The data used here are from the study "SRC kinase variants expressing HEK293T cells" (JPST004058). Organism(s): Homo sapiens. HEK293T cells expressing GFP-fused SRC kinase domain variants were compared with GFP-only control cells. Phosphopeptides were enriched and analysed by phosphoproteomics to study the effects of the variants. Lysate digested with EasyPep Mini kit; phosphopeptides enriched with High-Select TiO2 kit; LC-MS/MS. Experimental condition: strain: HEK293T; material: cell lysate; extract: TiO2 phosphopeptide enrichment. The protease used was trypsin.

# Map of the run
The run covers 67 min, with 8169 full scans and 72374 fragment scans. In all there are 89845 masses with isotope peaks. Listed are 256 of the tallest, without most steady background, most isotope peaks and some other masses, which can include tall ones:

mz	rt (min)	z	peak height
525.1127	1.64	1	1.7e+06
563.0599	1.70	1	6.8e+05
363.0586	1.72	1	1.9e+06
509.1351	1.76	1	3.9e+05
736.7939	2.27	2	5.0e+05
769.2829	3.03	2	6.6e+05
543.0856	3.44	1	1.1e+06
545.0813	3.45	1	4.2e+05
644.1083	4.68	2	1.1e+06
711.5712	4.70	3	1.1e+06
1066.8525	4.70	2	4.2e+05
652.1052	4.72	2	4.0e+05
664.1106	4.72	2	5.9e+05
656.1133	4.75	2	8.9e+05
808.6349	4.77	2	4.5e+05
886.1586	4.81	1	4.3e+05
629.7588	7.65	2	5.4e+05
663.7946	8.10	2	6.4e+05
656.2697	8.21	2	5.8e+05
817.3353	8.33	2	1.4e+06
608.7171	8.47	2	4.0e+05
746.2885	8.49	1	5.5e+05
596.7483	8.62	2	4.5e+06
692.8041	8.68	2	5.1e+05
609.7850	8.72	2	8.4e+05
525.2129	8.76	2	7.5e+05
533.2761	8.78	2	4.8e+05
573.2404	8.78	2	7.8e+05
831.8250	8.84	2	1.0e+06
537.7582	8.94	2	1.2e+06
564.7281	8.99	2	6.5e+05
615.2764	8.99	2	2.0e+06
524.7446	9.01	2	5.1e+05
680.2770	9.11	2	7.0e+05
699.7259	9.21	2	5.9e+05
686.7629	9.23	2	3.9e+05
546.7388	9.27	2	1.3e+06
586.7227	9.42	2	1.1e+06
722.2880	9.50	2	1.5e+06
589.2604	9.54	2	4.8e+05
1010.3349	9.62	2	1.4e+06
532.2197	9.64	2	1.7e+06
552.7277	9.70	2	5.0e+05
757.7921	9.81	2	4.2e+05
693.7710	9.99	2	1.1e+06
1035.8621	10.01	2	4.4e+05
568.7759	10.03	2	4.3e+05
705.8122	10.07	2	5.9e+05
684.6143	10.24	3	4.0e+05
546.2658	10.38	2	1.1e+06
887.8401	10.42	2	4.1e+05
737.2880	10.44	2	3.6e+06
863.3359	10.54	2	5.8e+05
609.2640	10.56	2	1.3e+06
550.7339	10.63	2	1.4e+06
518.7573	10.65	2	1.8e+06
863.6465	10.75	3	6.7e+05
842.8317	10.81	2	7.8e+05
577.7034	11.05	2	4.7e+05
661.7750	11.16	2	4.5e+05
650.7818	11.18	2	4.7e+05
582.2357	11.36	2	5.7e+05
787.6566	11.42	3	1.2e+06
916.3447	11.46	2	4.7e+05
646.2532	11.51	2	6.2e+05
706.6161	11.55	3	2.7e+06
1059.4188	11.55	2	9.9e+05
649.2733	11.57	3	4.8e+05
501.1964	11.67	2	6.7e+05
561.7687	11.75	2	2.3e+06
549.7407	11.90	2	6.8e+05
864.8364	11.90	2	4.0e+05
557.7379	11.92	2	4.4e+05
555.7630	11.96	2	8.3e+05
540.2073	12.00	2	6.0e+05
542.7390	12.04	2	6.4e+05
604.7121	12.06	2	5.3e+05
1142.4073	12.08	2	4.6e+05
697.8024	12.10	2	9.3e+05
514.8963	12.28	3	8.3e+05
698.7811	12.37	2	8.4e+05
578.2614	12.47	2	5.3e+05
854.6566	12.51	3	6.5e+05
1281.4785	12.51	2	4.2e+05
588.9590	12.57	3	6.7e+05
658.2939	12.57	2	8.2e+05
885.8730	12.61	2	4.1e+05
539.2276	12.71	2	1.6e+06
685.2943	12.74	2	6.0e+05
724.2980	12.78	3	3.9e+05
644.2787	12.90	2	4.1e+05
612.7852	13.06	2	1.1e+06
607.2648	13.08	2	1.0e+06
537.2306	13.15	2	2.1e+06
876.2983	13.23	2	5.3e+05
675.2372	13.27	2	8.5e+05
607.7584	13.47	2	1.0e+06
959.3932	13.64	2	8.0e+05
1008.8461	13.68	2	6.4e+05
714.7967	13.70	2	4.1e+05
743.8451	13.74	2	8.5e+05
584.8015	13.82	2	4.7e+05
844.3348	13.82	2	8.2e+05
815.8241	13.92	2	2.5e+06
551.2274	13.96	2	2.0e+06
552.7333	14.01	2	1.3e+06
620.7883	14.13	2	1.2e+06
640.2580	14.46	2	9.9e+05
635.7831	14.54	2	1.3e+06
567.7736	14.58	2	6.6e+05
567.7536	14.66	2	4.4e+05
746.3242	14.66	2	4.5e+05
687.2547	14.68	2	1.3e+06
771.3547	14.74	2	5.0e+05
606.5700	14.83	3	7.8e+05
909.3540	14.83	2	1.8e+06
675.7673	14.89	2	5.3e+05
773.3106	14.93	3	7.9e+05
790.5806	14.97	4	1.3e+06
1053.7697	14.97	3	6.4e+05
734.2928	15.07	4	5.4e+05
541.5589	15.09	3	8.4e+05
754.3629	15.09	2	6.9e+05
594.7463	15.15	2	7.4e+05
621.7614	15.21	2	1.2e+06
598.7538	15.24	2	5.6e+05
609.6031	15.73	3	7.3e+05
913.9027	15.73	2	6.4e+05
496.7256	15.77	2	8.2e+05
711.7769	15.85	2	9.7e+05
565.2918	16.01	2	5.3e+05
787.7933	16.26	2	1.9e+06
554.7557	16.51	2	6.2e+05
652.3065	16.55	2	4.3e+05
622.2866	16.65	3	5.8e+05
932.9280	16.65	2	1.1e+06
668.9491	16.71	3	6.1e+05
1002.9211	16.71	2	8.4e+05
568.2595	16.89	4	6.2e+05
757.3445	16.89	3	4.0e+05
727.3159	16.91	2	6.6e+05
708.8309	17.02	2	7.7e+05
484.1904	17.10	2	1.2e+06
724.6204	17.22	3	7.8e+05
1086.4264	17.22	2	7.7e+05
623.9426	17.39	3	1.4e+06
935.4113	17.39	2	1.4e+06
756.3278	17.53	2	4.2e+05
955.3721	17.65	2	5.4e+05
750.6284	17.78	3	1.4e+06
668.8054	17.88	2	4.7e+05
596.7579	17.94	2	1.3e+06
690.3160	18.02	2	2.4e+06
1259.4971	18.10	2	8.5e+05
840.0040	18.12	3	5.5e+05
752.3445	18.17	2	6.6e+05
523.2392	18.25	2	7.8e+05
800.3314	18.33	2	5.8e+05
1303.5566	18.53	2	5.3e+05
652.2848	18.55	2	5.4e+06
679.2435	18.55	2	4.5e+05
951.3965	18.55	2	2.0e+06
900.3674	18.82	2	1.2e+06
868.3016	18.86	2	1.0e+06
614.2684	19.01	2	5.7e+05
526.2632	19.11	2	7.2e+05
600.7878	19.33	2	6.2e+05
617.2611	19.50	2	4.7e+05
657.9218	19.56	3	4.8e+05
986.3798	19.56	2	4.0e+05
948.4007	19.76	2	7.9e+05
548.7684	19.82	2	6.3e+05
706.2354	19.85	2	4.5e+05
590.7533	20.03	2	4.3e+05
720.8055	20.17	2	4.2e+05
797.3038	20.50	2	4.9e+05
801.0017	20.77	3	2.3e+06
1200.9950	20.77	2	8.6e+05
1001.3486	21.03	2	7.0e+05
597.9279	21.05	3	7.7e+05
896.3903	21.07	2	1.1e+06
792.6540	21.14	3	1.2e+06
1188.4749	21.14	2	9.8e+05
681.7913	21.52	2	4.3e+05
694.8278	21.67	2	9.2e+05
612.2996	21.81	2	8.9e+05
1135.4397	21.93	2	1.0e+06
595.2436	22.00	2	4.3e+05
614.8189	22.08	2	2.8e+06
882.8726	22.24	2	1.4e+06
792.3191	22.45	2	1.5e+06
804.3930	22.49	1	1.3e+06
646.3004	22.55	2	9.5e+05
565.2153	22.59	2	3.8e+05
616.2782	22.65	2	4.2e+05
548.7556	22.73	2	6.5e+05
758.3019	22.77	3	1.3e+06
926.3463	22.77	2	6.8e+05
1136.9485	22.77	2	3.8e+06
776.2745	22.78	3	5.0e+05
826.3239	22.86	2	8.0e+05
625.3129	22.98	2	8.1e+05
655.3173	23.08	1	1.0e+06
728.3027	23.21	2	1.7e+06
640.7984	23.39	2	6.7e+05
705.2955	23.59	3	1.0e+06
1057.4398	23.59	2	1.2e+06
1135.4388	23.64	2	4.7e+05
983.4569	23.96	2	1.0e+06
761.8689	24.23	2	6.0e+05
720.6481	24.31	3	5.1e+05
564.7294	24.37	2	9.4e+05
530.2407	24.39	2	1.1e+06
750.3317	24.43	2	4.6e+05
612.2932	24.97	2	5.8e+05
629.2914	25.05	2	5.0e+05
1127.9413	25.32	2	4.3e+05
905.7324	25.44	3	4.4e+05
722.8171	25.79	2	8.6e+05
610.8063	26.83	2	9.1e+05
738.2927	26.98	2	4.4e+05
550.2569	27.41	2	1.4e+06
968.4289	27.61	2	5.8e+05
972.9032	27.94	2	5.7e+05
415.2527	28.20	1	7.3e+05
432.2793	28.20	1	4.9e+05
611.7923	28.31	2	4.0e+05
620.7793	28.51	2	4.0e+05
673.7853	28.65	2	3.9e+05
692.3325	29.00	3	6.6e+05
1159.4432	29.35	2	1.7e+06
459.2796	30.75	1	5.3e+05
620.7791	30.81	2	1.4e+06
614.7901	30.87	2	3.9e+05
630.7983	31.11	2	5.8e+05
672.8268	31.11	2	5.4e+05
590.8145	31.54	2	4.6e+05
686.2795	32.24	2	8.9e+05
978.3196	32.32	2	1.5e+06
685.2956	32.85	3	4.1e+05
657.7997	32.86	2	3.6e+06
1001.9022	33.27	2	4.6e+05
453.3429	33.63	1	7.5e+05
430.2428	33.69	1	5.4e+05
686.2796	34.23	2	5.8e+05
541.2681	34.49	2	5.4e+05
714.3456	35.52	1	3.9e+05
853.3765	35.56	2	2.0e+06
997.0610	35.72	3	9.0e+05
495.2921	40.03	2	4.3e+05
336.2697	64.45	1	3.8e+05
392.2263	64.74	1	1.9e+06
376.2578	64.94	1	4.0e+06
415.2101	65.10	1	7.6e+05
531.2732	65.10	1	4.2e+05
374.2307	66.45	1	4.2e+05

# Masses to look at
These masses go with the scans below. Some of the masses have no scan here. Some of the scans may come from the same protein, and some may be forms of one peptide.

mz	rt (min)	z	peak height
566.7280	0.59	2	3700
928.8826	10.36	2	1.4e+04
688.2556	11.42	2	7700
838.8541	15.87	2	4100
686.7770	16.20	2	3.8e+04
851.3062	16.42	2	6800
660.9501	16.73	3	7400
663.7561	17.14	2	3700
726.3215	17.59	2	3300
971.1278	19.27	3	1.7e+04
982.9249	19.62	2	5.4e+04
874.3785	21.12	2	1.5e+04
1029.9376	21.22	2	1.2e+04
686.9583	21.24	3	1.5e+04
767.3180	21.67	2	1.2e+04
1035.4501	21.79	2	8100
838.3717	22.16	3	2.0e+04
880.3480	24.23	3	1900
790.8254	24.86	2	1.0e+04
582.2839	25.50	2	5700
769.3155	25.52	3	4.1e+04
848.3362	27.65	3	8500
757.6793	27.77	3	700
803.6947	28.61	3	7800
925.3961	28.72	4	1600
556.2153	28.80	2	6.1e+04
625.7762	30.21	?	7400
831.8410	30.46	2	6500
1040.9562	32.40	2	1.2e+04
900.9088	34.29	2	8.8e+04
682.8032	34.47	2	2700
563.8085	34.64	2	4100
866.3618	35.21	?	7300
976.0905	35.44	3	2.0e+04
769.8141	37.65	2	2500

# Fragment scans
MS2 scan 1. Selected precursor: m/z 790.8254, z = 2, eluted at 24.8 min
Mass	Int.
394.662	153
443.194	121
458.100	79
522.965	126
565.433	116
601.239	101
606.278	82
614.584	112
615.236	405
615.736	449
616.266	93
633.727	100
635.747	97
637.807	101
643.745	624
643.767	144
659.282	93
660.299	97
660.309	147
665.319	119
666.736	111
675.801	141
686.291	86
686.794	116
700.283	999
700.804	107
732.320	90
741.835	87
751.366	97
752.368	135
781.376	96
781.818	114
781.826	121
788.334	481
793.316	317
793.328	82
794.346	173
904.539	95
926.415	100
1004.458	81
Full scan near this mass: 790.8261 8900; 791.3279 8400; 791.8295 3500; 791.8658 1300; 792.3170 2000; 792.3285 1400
Peaks accounted for: 443.194 b7 2+, 615.236 b9 2+, 615.736 b9 2+ isotope, 643.745 b10 2+, 659.282 b5, 700.283 b11 2+, 741.835 precursor-H3PO4 2+, 781.818 precursor-H2O 2+, 788.334 b6, 793.316 y6
ID: YRDSHEPTY[Phospho]GIY 90%; or YRDSHEPT[Phospho]YGIY 5%
The site of the modification is ambiguous.
Protein: Large ribosomal subunit protein mL38 (MRPL38, Q96DV4)

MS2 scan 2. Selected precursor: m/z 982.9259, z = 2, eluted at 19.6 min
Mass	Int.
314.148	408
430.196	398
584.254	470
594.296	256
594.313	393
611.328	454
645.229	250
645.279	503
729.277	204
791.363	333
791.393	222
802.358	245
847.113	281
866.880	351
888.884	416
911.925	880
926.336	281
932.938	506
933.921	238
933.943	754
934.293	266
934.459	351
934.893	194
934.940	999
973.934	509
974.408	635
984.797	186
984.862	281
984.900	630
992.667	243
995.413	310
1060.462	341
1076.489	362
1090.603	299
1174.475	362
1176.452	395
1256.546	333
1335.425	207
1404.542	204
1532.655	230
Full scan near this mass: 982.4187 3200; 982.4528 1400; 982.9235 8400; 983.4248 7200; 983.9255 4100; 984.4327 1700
Peaks accounted for: 645.279 b6-H2O, 791.393 b7, 866.880 y15 2+, 933.943 precursor-H3PO4 2+, 973.934 precursor-H2O 2+, 974.408 precursor-NH3 2+, 1076.489 b10-H3PO4, 1174.475 b10, 1404.542 b12, 1532.655 y13
ID: MTSLETKTS[Phospho]DTETEPSK 45%; or MTSLETKT[Phospho]SDTETEPSK 20%; or MTSLETKTSDTETEPS[Phospho]K 10%; or MTSLETKTSDTET[Phospho]EPSK 5%
The site of the modification is ambiguous.
Protein: Proliferation marker protein Ki-67 (MKI67, P46013), if the peptide is right

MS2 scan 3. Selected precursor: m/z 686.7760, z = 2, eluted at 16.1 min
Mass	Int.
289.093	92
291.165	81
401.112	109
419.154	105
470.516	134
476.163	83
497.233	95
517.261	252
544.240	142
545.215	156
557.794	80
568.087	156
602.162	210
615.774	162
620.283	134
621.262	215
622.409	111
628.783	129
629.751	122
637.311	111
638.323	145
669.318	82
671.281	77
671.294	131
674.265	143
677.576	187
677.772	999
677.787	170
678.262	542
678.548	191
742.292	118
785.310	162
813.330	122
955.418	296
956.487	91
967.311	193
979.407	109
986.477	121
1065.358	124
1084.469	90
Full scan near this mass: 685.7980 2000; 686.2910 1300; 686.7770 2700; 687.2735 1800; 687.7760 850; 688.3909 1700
Peaks accounted for: 289.093 b2, 291.165 y3, 401.112 b3-NH3, 517.261 y5, 671.281 b6-H2O, 677.772 precursor-H2O 2+, 678.262 precursor-NH3 2+, 785.310 y7, 955.418 y9, 986.477 y10-H3PO4, 1065.358 b9-NH3, 1084.469 y10
ID: QC[Carbamidomethyl]EGITS[Phospho]PEGSK 75%; or QC[Carbamidomethyl]EGIT[Phospho]SPEGSK 15%
The site of the modification is ambiguous.
Protein: Protein phosphatase methylesterase 1 (PPME1, Q9Y570)

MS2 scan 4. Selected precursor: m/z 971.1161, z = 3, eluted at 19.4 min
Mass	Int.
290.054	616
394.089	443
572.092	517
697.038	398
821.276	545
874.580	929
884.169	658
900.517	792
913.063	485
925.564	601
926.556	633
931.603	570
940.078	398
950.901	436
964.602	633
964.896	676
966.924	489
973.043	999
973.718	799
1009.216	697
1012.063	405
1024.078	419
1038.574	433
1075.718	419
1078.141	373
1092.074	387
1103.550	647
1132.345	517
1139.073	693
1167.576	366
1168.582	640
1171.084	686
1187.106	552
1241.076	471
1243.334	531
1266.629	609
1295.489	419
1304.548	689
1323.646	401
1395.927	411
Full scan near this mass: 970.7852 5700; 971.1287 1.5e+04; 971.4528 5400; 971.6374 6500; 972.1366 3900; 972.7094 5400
Peaks accounted for: none made
ID: unassigned

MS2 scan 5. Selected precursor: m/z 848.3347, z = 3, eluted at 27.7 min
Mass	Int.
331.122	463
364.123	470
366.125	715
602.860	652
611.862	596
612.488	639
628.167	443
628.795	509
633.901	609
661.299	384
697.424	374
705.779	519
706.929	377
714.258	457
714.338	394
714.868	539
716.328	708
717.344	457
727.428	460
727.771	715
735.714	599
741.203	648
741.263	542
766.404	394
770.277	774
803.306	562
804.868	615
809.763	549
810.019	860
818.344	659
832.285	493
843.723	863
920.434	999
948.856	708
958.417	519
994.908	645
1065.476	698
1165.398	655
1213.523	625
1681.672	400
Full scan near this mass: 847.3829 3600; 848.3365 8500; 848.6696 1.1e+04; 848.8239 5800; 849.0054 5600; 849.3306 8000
Peaks accounted for: 364.123 b3, 661.299 y13 2+, 716.328 y7, 832.285 b16-NH3 2+, 920.434 y9, 948.856 b18-H2O 2+, 1165.398 b10
ID: [Gln->pyro-Glu]-QDHPSSMGVY[Phospho]GQESGGFSGPGENR 55%
Protein: RNA-binding protein EWS (EWSR1, Q01844), if the peptide is right

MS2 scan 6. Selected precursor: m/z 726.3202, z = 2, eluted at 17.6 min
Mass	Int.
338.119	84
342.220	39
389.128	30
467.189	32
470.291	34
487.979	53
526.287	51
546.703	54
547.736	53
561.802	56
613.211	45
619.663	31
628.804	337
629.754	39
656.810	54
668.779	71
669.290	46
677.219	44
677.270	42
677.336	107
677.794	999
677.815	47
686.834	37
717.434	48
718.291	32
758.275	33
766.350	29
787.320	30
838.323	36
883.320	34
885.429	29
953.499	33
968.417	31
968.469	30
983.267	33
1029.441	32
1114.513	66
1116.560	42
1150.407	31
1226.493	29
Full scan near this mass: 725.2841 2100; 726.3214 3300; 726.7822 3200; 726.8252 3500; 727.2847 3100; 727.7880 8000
Peaks accounted for: 338.119 b2, 547.736 b10-H3PO4 2+, 677.336 precursor-H3PO4 2+, 1114.513 y10
ID: RT[Phospho]PPNC[Carbamidomethyl]AAEDIK 60%
Protein: Zinc finger protein 608 (ZNF608, Q9ULD9), if the peptide is right

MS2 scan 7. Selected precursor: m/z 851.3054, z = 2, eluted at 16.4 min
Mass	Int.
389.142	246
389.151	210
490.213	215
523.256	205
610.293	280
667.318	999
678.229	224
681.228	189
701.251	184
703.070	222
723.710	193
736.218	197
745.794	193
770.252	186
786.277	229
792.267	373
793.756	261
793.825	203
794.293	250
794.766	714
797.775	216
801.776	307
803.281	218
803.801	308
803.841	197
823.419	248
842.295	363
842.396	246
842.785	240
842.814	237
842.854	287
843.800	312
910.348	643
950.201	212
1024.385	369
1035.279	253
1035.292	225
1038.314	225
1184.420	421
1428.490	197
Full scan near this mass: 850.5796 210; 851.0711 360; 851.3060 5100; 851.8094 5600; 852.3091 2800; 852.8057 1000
Peaks accounted for: 389.151 b3, 523.256 y4, 610.293 y5, 667.318 y6, 678.229 b5, 792.267 b6, 794.766 y12 2+, 842.295 precursor-H2O 2+, 842.785 precursor-NH3 2+, 910.348 y7, 1024.385 y8, 1035.292 b7, 1184.420 y9, 1428.490 y11
ID: IC[Carbamidomethyl]DEC[Carbamidomethyl]NY[Phospho]GSYQGR 99%
Protein: PHD finger-like domain-containing protein 5A (PHF5A, Q7RTV0)

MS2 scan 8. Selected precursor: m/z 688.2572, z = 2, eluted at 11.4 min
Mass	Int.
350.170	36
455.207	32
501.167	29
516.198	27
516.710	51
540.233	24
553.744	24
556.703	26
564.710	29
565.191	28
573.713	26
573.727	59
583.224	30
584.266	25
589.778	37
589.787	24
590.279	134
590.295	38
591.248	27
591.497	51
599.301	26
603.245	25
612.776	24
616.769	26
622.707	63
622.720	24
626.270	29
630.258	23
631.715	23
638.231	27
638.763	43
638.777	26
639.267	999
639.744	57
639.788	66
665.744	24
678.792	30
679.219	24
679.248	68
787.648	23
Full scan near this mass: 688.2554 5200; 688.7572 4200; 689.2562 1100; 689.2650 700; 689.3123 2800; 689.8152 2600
Peaks accounted for: 516.198 b8-H3PO4 2+, 565.191 b8 2+, 573.713 b9-H3PO4 2+, 622.707 b9 2+, 639.267 precursor-H3PO4 2+, 679.248 precursor-H2O 2+
ID: TRS[Phospho]HRDS[Phospho]EDI 30%; or T[Phospho]RSHRDS[Phospho]EDI 20%; or T[Phospho]RS[Phospho]HRDSEDI 10%
The site of the modification is ambiguous.
Protein: Proliferation marker protein Ki-67 (MKI67, P46013), if the peptide is right

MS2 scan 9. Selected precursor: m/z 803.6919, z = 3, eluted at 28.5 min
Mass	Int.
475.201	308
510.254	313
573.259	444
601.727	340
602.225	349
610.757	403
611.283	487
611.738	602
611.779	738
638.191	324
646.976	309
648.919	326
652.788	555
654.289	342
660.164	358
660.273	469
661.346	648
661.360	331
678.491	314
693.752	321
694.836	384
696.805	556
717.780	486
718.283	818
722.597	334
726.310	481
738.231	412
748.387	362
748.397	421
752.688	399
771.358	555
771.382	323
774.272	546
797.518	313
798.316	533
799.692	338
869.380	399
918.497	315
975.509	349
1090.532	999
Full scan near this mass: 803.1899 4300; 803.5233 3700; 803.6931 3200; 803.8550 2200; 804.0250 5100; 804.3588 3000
Peaks accounted for: 601.727 b11-H2O 2+, 602.225 b11-NH3 2+, 611.283 b12-H3PO4 2+, 660.273 b12 2+, 661.346 y7, 717.780 b13 2+, 718.283 b13 2+ isotope, 748.387 y8, 918.497 y10, 975.509 y11, 1090.532 y12
ID: REGPGS[Phospho]EPDSQVDGGLSGASLGEK 30%; or REGPGSEPDS[Phospho]QVDGGLSGASLGEK 25%
The site of the modification is ambiguous.
Protein: Protein PRRC2B (PRRC2B, Q5JSZ5), if the peptide is right

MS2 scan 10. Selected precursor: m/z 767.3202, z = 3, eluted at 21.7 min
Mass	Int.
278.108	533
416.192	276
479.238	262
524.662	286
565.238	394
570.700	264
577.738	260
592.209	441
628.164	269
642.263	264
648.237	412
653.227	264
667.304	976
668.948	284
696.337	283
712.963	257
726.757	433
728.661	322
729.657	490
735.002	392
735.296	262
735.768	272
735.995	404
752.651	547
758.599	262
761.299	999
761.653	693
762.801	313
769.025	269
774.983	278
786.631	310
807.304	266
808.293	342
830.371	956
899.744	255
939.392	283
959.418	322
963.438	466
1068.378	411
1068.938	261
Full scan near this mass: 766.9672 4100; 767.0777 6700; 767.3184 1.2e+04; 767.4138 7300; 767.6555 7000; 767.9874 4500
Peaks accounted for: 278.108 b2, 565.238 y10 2+, 577.738 b10-NH3 2+, 712.963 y19 3+, 761.653 precursor-NH3 3+, 1068.938 y19 2+
ID: YNTEGRVS[Phospho]PSPSQES[Phospho]LSSSK 25%; or YNTEGRVSPS[Phospho]PSQES[Phospho]LSSSK 5%; or YNTEGRVS[Phospho]PSPS[Phospho]QESLSSSK 5%
The site of the modification is ambiguous.
Protein: WD repeat-containing protein 44 (WDR44, Q5JSH3), if the peptide is right

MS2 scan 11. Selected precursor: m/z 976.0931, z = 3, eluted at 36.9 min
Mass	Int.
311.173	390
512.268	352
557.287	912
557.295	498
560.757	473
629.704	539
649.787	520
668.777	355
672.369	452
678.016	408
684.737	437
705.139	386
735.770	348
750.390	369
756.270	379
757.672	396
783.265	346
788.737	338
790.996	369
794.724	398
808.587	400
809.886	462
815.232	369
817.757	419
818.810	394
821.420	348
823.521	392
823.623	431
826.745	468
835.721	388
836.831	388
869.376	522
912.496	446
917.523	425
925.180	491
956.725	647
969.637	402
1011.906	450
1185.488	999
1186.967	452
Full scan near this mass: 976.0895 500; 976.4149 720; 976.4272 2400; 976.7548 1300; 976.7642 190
Peaks accounted for: none made
ID: no reliable match

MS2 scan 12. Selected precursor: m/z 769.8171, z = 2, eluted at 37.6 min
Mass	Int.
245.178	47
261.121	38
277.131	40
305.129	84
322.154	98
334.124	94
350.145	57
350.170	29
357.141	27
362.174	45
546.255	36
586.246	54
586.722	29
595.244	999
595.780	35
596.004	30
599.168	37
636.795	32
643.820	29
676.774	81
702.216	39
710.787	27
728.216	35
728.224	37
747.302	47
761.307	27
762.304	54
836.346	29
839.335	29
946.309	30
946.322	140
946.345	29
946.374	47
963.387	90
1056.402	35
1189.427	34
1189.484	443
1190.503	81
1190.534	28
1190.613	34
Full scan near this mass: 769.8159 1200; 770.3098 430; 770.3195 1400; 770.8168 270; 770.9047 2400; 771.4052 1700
Peaks accounted for: 261.121 internal YP, 322.154 a2, 350.145 b2, 586.246 y9-H2O 2+, 595.244 y9 2+, 676.774 y10 2+, 728.216 internal PEEY[Phospho]E, 761.307 precursor-NH3 2+, 963.387 y7, 1189.484 y9
ID: WYPEEY[Phospho]EFAPK 90%
Protein: Oligoribonuclease, mitochondrial (REXO2, Q9Y3B8)

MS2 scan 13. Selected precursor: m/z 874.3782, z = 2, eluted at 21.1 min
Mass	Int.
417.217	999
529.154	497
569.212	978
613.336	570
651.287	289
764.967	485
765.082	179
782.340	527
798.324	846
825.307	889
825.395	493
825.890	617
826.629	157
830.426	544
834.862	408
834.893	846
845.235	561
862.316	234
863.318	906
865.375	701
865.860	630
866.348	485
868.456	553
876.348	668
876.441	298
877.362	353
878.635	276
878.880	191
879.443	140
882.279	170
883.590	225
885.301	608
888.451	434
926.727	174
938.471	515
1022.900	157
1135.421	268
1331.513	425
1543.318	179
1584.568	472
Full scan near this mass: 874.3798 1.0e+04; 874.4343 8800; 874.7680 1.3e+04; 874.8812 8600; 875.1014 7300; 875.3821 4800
Peaks accounted for: 417.217 y3, 613.336 y5, 782.340 b6, 865.860 precursor-NH3 2+, 1331.513 b11
ID: RAEYFDGS[Phospho]EPVQNR 55%
Protein: Pre-mRNA-splicing factor SYF1 (XAB2, Q9HCS7), if the peptide is right

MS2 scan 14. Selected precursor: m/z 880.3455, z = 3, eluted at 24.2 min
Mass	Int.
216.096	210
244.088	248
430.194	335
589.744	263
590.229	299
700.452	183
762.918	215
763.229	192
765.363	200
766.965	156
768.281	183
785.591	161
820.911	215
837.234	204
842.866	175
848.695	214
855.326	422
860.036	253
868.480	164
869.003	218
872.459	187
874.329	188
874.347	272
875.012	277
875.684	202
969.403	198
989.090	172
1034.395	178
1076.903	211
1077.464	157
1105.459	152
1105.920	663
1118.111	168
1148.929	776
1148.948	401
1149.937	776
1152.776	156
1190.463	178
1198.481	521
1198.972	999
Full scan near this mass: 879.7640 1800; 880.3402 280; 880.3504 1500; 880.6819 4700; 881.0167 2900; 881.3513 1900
Peaks accounted for: 216.096 a2, 244.088 b2, 430.194 b4, 855.326 y13 2+, 874.347 precursor-H2O 3+, 1076.903 y18 2+, 1148.948 y20 2+, 1198.481 y21 2+
ID: DQVSGSGANNTEWDTGY[Phospho]DSDERR 55%
Protein: Fibroblast growth factor receptor substrate 2 (FRS2, Q8WU20), if the peptide is right

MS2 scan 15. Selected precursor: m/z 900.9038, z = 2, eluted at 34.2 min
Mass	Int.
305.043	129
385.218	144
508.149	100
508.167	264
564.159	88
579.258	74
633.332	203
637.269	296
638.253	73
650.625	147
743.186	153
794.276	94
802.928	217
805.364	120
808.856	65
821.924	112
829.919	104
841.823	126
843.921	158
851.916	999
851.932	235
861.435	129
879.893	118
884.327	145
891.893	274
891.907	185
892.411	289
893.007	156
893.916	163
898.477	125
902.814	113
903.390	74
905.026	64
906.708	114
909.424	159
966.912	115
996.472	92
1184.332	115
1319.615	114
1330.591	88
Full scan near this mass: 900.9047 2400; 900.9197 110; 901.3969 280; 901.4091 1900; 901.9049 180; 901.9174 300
Peaks accounted for: 385.218 b3, 633.332 b5, 637.269 y5, 805.364 y7, 851.916 precursor-H3PO4 2+, 891.907 precursor-H2O 2+, 892.411 precursor-H2O 2+ isotope, 898.477 b8-H3PO4, 996.472 b8
ID: RIDFTPVS[Phospho]PAPS[Phospho]PTR 55%; or RIDFTPVS[Phospho]PAPSPT[Phospho]R 15%; or RIDFT[Phospho]PVSPAPS[Phospho]PTR 10%
The site of the modification is ambiguous.
Protein: PABIR family member 2 (PABIR2, Q7Z309)

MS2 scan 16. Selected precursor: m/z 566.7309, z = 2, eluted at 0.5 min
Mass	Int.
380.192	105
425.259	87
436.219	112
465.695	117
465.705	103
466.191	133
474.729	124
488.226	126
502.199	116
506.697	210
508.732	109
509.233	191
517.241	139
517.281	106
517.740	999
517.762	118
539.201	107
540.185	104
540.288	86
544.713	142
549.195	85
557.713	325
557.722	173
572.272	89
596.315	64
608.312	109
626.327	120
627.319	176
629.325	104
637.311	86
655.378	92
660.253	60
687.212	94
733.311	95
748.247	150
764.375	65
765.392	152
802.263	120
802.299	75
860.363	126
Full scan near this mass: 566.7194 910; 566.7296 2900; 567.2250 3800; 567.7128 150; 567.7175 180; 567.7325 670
Peaks accounted for: 425.259 y3, 466.191 y7 2+, 517.740 precursor-H3PO4 2+, 540.288 y4, 557.722 precursor-H2O 2+, 627.319 y5, 764.375 y6, 860.363 b8-H3PO4
ID: SNS[Phospho]HSDHIR 85%; or S[Phospho]NSHSDHIR 15%
The site of the modification is ambiguous.
Protein: UPF0547 protein C16orf87 (C16orf87, Q6PH81)

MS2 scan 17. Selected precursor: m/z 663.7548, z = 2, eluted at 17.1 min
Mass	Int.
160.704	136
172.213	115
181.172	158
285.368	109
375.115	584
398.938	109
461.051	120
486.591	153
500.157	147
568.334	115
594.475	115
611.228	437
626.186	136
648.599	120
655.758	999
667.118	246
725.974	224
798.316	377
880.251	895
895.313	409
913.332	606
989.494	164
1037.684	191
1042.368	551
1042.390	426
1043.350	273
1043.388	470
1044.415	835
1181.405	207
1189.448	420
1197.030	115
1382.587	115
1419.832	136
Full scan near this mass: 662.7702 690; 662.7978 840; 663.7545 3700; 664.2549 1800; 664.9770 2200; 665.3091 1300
Peaks accounted for: 798.316 y6, 895.313 y7-H2O, 913.332 y7, 1042.368 y8, 1189.448 y9
ID: HFEDTSYGY[Phospho]K 65%; or HFEDTSY[Phospho]GYK 20%
The site of the modification is ambiguous.
Protein: Sestrin-1 (SESN1, Q9Y6P5)

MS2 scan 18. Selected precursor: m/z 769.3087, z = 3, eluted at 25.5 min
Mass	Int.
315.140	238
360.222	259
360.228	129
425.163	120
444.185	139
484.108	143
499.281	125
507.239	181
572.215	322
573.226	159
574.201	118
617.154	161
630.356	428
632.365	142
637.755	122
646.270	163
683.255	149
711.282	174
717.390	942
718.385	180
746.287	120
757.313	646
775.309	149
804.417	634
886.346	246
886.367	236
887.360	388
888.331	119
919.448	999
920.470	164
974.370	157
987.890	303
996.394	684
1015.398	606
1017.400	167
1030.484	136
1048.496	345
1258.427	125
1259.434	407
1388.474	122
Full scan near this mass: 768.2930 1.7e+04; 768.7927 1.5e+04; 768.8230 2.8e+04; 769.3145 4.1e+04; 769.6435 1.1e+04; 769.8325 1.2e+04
Peaks accounted for: 315.140 b2, 360.222 y3, 630.356 y6, 637.755 y11-NH3 2+, 646.270 y11 2+, 717.390 y7, 757.313 b6, 775.309 y13 2+, 804.417 y8, 886.367 b7, 919.448 y9, 987.890 y17-NH3 2+, 996.394 y17 2+, 1015.398 b8, 1030.484 y10-H2O, 1048.496 y10, 1258.427 b9
ID: WQPDTEEEY[Phospho]EDSSGNVVNK 99%
Protein: Splicing factor 3A subunit 3 (SF3A3, Q12874)

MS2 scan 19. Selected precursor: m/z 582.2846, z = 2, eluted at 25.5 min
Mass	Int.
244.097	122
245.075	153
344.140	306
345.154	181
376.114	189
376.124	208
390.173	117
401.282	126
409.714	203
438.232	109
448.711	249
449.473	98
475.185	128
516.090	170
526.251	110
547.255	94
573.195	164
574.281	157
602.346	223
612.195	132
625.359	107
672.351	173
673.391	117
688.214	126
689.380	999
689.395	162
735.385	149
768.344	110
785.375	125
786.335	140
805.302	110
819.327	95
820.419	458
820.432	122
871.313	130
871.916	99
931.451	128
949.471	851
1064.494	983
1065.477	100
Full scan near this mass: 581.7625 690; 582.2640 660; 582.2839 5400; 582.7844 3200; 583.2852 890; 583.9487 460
Peaks accounted for: 245.075 internal DE, 344.140 b3, 376.114 internal DEM, 475.185 b4, 602.346 y5, 672.351 y6-NH3, 689.380 y6, 805.302 b7, 820.419 y7, 931.451 y8-H2O, 949.471 y8, 1064.494 y9
ID: VDEMSQDIVK 99%
Protein: Eukaryotic translation initiation factor 3 subunit H (EIF3H, O15372)

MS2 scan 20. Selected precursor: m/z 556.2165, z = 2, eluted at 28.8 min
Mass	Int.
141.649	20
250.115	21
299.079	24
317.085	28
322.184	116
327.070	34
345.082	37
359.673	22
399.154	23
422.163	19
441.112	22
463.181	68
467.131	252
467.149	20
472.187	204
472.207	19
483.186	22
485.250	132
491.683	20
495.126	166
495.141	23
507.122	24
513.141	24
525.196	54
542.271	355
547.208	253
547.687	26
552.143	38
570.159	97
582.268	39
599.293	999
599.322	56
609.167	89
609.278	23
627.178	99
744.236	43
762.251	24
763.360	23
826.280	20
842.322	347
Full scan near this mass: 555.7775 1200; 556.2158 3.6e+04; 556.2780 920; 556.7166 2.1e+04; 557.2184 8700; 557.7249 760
Peaks accounted for: 322.184 y2, 345.082 internal TY[Phospho], 463.181 y7-H2O 2+, 472.187 y7 2+, 485.250 y3, 495.126 b4-H2O, 513.141 b4, 542.271 y4, 547.208 precursor-H2O 2+, 552.143 b5-H2O, 570.159 b5, 582.268 y5-NH3, 599.293 y5, 609.167 b6-H2O, 627.178 b6, 842.322 y6
ID: [Gln->pyro-Glu]-QGTY[Phospho]GGYFR 99%
Protein: Eukaryotic translation initiation factor 3 subunit C-like protein (EIF3CL, B5ME19) (or a close relative)

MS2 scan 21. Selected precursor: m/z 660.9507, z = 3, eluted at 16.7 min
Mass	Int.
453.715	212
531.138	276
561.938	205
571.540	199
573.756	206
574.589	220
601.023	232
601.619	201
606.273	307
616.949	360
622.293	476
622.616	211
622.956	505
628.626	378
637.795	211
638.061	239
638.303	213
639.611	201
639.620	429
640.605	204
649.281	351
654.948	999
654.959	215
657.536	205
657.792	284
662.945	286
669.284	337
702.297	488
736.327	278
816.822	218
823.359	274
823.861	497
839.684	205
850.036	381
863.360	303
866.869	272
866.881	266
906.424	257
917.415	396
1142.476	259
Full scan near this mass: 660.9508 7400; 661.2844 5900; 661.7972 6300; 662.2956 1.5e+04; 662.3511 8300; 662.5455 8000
Peaks accounted for: 606.273 b11 2+, 639.611 precursor-CH4SO 3+, 654.948 precursor-H2O 3+, 702.297 y12 2+, 823.359 y14 2+, 823.861 y14 2+ isotope, 866.881 y15 2+
ID: M[Oxidation]TSLETKTSDTETEPS[Phospho]K 40%; or M[Oxidation]TSLETKTSDTET[Phospho]EPSK 30%; or M[Oxidation]TSLETKTSDT[Phospho]ETEPSK 15%
The site of the modification is ambiguous.
Protein: Proliferation marker protein Ki-67 (MKI67, P46013)

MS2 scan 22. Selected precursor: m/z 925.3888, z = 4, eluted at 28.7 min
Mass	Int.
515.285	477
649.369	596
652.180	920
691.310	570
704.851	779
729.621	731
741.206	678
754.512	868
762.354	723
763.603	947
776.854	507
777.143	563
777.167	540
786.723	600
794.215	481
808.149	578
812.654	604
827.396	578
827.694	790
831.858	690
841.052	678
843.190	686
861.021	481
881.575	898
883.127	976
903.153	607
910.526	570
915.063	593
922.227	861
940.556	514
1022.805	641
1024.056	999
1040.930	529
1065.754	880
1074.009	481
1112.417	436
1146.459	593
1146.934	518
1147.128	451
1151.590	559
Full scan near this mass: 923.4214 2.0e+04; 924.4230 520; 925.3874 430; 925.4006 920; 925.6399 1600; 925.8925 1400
Peaks accounted for: none made
ID: unknown

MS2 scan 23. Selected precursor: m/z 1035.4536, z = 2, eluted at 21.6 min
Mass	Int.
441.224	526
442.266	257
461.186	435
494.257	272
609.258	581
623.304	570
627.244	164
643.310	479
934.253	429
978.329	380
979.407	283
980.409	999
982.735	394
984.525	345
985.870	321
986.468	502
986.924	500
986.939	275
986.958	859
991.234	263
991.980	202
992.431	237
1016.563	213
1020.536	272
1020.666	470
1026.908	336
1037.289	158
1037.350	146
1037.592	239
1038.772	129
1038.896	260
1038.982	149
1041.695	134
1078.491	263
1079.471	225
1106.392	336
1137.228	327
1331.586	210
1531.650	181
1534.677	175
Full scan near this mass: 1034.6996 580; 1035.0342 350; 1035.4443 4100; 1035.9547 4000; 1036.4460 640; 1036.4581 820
Peaks accounted for: 441.224 b4-H2O, 442.266 y4, 609.258 y5, 643.310 b6, 979.407 y9, 986.468 precursor-H3PO4 2+, 992.431 b9, 1078.491 y10
ID: RSSQPSPT[Phospho]AVPASDS[Phospho]PPTK 60%; or RSS[Phospho]QPSPTAVPASDS[Phospho]PPTK 10%; or RSSQPSPT[Phospho]AVPAS[Phospho]DSPPTK 5%
The site of the modification is ambiguous.
Protein: MAP7 domain-containing protein 1 (MAP7D1, Q3KQU3), if the peptide is right

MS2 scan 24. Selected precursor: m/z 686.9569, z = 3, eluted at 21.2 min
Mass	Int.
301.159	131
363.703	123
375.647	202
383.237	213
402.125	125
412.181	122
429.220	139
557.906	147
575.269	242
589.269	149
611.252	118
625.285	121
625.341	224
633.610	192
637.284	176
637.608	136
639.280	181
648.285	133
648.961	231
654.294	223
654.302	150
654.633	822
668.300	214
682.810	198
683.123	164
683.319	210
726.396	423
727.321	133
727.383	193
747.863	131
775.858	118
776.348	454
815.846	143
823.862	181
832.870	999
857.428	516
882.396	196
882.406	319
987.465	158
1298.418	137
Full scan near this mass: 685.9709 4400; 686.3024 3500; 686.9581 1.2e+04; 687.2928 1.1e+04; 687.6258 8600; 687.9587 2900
Peaks accounted for: 363.703 y6 2+, 383.237 y3, 429.220 y7 2+, 575.269 y9 2+, 625.341 y5, 654.302 precursor-H3PO4 3+, 668.300 b7-H3PO4, 682.810 y12 2+, 726.396 y6, 775.858 y14 2+, 823.862 y15-H2O 2+, 832.870 y15 2+, 857.428 y7, 882.406 y16 2+
ID: S[Phospho]QVNGEAGSYEMTNQHVK 99%
Protein: CTD small phosphatase-like protein 2 (CTDSPL2, Q05D32)

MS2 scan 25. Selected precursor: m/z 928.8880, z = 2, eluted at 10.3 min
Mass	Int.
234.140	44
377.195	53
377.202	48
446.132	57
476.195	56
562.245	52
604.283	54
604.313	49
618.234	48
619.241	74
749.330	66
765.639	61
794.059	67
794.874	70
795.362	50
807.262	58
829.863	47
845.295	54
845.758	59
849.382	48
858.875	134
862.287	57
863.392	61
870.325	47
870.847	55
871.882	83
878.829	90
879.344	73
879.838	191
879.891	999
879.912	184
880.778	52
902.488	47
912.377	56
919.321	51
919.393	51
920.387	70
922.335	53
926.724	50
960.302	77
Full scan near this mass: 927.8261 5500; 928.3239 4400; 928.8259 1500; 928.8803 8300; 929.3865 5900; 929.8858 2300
Peaks accounted for: 234.140 y2, 476.195 b5, 604.283 y6, 618.234 b11-H2O 2+, 879.891 precursor-H3PO4 2+
ID: TSGETTQTHT[Phospho]EPTGDSK 30%; or TSGETTQT[Phospho]HTEPTGDSK 15%; or TSGETT[Phospho]QTHTEPTGDSK 5%
The site of the modification is ambiguous.
Protein: Proliferation marker protein Ki-67 (MKI67, P46013), if the peptide is right

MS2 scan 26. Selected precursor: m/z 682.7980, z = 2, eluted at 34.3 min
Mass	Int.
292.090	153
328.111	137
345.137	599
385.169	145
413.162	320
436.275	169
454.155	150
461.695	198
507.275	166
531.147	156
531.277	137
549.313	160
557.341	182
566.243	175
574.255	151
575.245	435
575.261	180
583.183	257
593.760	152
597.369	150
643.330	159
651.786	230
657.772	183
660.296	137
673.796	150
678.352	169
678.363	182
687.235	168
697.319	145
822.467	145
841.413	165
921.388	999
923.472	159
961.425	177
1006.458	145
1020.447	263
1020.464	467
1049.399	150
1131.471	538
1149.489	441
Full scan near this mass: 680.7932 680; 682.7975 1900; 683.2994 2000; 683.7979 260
Peaks accounted for: 328.111 b3-NH3, 345.137 b3, 549.313 y4, 566.243 y8-H2O 2+, 575.245 y8 2+, 673.796 precursor-H2O 2+, 678.352 y5, 687.235 b5, 921.388 y6, 1020.447 y7, 1131.471 y8-H2O, 1149.489 y8
ID: SQEVY[Phospho]ENFLR 99%
Protein: Paired amphipathic helix protein Sin3b (SIN3B, O75182)

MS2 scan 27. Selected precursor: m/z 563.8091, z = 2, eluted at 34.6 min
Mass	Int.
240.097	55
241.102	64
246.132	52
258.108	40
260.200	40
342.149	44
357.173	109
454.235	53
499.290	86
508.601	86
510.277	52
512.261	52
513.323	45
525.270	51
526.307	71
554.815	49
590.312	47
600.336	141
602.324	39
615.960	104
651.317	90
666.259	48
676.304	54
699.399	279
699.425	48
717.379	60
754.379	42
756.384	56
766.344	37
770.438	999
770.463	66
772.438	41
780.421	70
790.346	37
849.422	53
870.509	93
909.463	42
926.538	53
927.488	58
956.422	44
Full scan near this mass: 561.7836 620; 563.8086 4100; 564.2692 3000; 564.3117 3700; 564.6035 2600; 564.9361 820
Peaks accounted for: 357.173 b3, 454.235 b4, 499.290 y9 2+, 770.438 y7, 780.421 b7, 909.463 b8
ID: EVQPLVNEAK 95%
Protein: Cytoplasmic dynein 2 heavy chain 1 (DYNC2H1, Q8NCM8)

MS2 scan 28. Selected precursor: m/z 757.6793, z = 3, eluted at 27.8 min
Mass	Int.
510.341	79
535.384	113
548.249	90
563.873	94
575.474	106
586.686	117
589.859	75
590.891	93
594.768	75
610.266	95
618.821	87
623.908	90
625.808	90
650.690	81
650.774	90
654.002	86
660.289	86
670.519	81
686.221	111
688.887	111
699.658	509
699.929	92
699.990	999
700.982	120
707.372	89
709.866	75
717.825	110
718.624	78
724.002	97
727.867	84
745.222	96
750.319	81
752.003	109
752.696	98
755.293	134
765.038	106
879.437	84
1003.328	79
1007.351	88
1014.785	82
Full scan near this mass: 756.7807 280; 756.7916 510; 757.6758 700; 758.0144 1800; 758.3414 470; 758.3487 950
Peaks accounted for: 660.289 b12-NH3 2+, 699.658 y19 3+, 699.990 y19 3+ isotope, 752.003 precursor-NH3 3+
ID: SSPYGTLKPEEM[Oxidation]S[Phospho]GPGLAEPK 25%; or SSPY[Phospho]GTLKPEEM[Oxidation]SGPGLAEPK 25%; or SS[Phospho]PYGTLKPEEM[Oxidation]SGPGLAEPK 5%
The site of the modification is ambiguous.
Protein: Protein PRRC2B (PRRC2B, Q5JSZ5), if the peptide is right

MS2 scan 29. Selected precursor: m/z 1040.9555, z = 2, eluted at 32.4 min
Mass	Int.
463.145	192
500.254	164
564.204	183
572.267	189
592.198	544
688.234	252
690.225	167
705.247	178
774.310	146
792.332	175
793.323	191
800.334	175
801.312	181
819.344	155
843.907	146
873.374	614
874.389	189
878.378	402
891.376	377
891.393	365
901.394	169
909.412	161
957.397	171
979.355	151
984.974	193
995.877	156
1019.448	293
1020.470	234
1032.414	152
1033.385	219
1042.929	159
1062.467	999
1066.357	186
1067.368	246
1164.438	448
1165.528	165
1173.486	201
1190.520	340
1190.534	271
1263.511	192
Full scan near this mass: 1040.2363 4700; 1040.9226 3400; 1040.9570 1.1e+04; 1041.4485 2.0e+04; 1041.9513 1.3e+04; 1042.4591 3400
Peaks accounted for: 592.198 b5, 774.310 b7-H2O, 792.332 b7, 873.374 b8-H2O, 878.378 y6, 891.393 b8, 901.394 y15-H2O 2+, 1019.448 b9, 1062.467 y8, 1173.486 y9-NH3, 1190.520 y9
ID: C[Carbamidomethyl]TNSEVTVQPSPY[Phospho]LSYR 50%; or C[Carbamidomethyl]TNSEVTVQPSPYLSY[Phospho]R 30%; or C[Carbamidomethyl]TNSEVTVQPSPYLS[Phospho]YR 10%
The site of the modification is ambiguous.
Protein: Translation initiation factor eIF2 assembly protein (CDC123, O75794)

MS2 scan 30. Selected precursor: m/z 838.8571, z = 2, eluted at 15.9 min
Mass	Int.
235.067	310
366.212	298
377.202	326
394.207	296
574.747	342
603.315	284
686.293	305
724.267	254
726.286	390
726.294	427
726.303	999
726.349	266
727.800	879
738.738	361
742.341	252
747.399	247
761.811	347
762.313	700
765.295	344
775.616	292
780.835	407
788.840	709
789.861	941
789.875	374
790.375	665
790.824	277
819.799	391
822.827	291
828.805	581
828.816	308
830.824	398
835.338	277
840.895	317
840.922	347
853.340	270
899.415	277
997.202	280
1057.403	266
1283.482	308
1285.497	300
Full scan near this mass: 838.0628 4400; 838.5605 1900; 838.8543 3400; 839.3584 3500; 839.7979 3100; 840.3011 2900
Peaks accounted for: 366.212 a5, 377.202 y3, 394.207 b5, 726.294 y12 2+, 761.811 y13 2+, 789.861 precursor-H3PO4 2+, 1283.482 y10
ID: GPAPAPQQC[Carbamidomethyl]S[Phospho]EPETK 85%; or GPAPAPQQC[Carbamidomethyl]SEPET[Phospho]K 5%
The site of the modification is ambiguous.
Protein: Rab-like protein 6 (RABL6, Q3YEC7)

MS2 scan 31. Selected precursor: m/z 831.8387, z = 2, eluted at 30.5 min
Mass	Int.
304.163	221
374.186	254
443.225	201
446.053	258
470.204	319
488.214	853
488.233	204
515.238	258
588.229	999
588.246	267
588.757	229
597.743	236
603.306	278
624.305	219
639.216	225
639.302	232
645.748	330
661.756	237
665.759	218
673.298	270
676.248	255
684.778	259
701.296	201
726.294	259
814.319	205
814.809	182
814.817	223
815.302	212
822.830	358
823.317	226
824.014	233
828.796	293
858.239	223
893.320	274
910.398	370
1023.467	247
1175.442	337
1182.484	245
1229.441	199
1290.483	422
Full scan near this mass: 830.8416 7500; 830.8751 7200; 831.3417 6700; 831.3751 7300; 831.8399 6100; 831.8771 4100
Peaks accounted for: 304.163 y2, 470.204 b4-H2O, 488.214 b4, 588.229 y10 2+, 645.748 y11 2+, 822.830 precursor-H2O 2+, 823.317 precursor-NH3 2+, 893.320 y7, 1175.442 y10, 1290.483 y11
ID: QMLDPANY[Phospho]GTGMER 85%
Protein: Proliferation marker protein Ki-67 (MKI67, P46013)

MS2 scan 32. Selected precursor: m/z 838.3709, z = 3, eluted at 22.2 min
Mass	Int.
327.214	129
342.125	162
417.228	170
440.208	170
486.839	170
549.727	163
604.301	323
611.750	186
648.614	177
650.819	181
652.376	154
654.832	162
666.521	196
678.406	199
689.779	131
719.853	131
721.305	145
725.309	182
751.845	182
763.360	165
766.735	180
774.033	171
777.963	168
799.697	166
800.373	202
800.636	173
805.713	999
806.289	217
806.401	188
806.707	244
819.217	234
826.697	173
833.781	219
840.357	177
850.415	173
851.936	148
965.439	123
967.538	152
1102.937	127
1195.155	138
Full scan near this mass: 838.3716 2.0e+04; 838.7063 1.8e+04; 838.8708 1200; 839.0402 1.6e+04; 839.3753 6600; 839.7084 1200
Peaks accounted for: 327.214 b3, 604.301 y5, 611.750 y10 2+, 652.376 b6, 654.832 b13-H3PO4 2+, 689.779 y12-H3PO4 2+, 725.309 y13-H3PO4 2+, 805.713 precursor-H3PO4 3+
ID: AVRPEVNTVASS[Phospho]DEVC[Carbamidomethyl]DGDREK 55%; or AVRPEVNTVAS[Phospho]SDEVC[Carbamidomethyl]DGDREK 30%
The site of the modification is ambiguous.
Protein: Lysine-specific demethylase PHF2 (PHF2, O75151)

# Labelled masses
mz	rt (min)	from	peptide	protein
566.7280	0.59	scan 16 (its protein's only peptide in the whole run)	SNS[Phospho]HSDHIR (site uncertain)	C16orf87 (rests on one peptide)
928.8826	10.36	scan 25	TSGETTQTHT[Phospho]EPTGDSK (only a guess)	MKI67, if the peptide is right
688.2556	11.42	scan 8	TRS[Phospho]HRDS[Phospho]EDI (only a guess)	MKI67, if the peptide is right
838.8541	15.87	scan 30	GPAPAPQQC[Carbamidomethyl]S[Phospho]EPETK (site uncertain)	RABL6
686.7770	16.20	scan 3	QC[Carbamidomethyl]EGITS[Phospho]PEGSK (site uncertain)	PPME1
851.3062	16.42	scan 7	IC[Carbamidomethyl]DEC[Carbamidomethyl]NY[Phospho]GSYQGR	PHF5A
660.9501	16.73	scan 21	M[Oxidation]TSLETKTSDTETEPS[Phospho]K (site uncertain)	MKI67
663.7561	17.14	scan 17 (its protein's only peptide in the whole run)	HFEDTSYGY[Phospho]K (site uncertain)	SESN1 (rests on one peptide)
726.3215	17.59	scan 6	RT[Phospho]PPNC[Carbamidomethyl]AAEDIK (uncertain)	ZNF608, if the peptide is right
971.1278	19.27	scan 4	unlabelled	-
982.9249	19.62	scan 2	MTSLETKTS[Phospho]DTETEPSK (only a guess)	MKI67, if the peptide is right
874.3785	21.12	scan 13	RAEYFDGS[Phospho]EPVQNR (uncertain)	XAB2, if the peptide is right
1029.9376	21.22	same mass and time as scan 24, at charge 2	S[Phospho]QVNGEAGSYEMTNQHVK	CTDSPL2
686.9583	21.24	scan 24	S[Phospho]QVNGEAGSYEMTNQHVK	CTDSPL2
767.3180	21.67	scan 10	YNTEGRVS[Phospho]PSPSQES[Phospho]LSSSK (only a guess)	WDR44, if the peptide is right
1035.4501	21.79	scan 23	RSSQPSPT[Phospho]AVPASDS[Phospho]PPTK (uncertain)	MAP7D1, if the peptide is right
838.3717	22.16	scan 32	AVRPEVNTVASS[Phospho]DEVC[Carbamidomethyl]DGDREK (site uncertain)	PHF2
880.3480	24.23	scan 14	DQVSGSGANNTEWDTGY[Phospho]DSDERR (uncertain)	FRS2, if the peptide is right
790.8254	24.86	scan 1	YRDSHEPTY[Phospho]GIY (site uncertain)	MRPL38
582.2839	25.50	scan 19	VDEMSQDIVK	EIF3H
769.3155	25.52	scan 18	WQPDTEEEY[Phospho]EDSSGNVVNK	SF3A3
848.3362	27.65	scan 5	[Gln->pyro-Glu]-QDHPSSMGVY[Phospho]GQESGGFSGPGENR (uncertain)	EWSR1, if the peptide is right
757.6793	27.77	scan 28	SSPYGTLKPEEM[Oxidation]S[Phospho]GPGLAEPK (only a guess)	PRRC2B, if the peptide is right
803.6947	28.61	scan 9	REGPGS[Phospho]EPDSQVDGGLSGASLGEK (only a guess)	PRRC2B, if the peptide is right
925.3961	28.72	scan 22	unlabelled	-
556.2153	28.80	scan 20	[Gln->pyro-Glu]-QGTY[Phospho]GGYFR	EIF3CL (or a close relative)
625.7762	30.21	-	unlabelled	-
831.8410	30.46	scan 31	QMLDPANY[Phospho]GTGMER	MKI67
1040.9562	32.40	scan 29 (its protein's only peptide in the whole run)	C[Carbamidomethyl]TNSEVTVQPSPY[Phospho]LSYR (site uncertain)	CDC123 (rests on one peptide)
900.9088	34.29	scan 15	RIDFTPVS[Phospho]PAPS[Phospho]PTR (site uncertain)	PABIR2
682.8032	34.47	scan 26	SQEVY[Phospho]ENFLR	SIN3B
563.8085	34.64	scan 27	EVQPLVNEAK	DYNC2H1
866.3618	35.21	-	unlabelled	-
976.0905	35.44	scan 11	unlabelled	-
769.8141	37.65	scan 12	WYPEEY[Phospho]EFAPK	REXO2

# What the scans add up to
- Scans 21 and 31: 2 peptides of Proliferation marker protein Ki-67 (MKI67, P46013). These scans cover residues 851-867 and 2048-2061 of its 3256 residues. Scans 2, 8 and 25 may belong here too.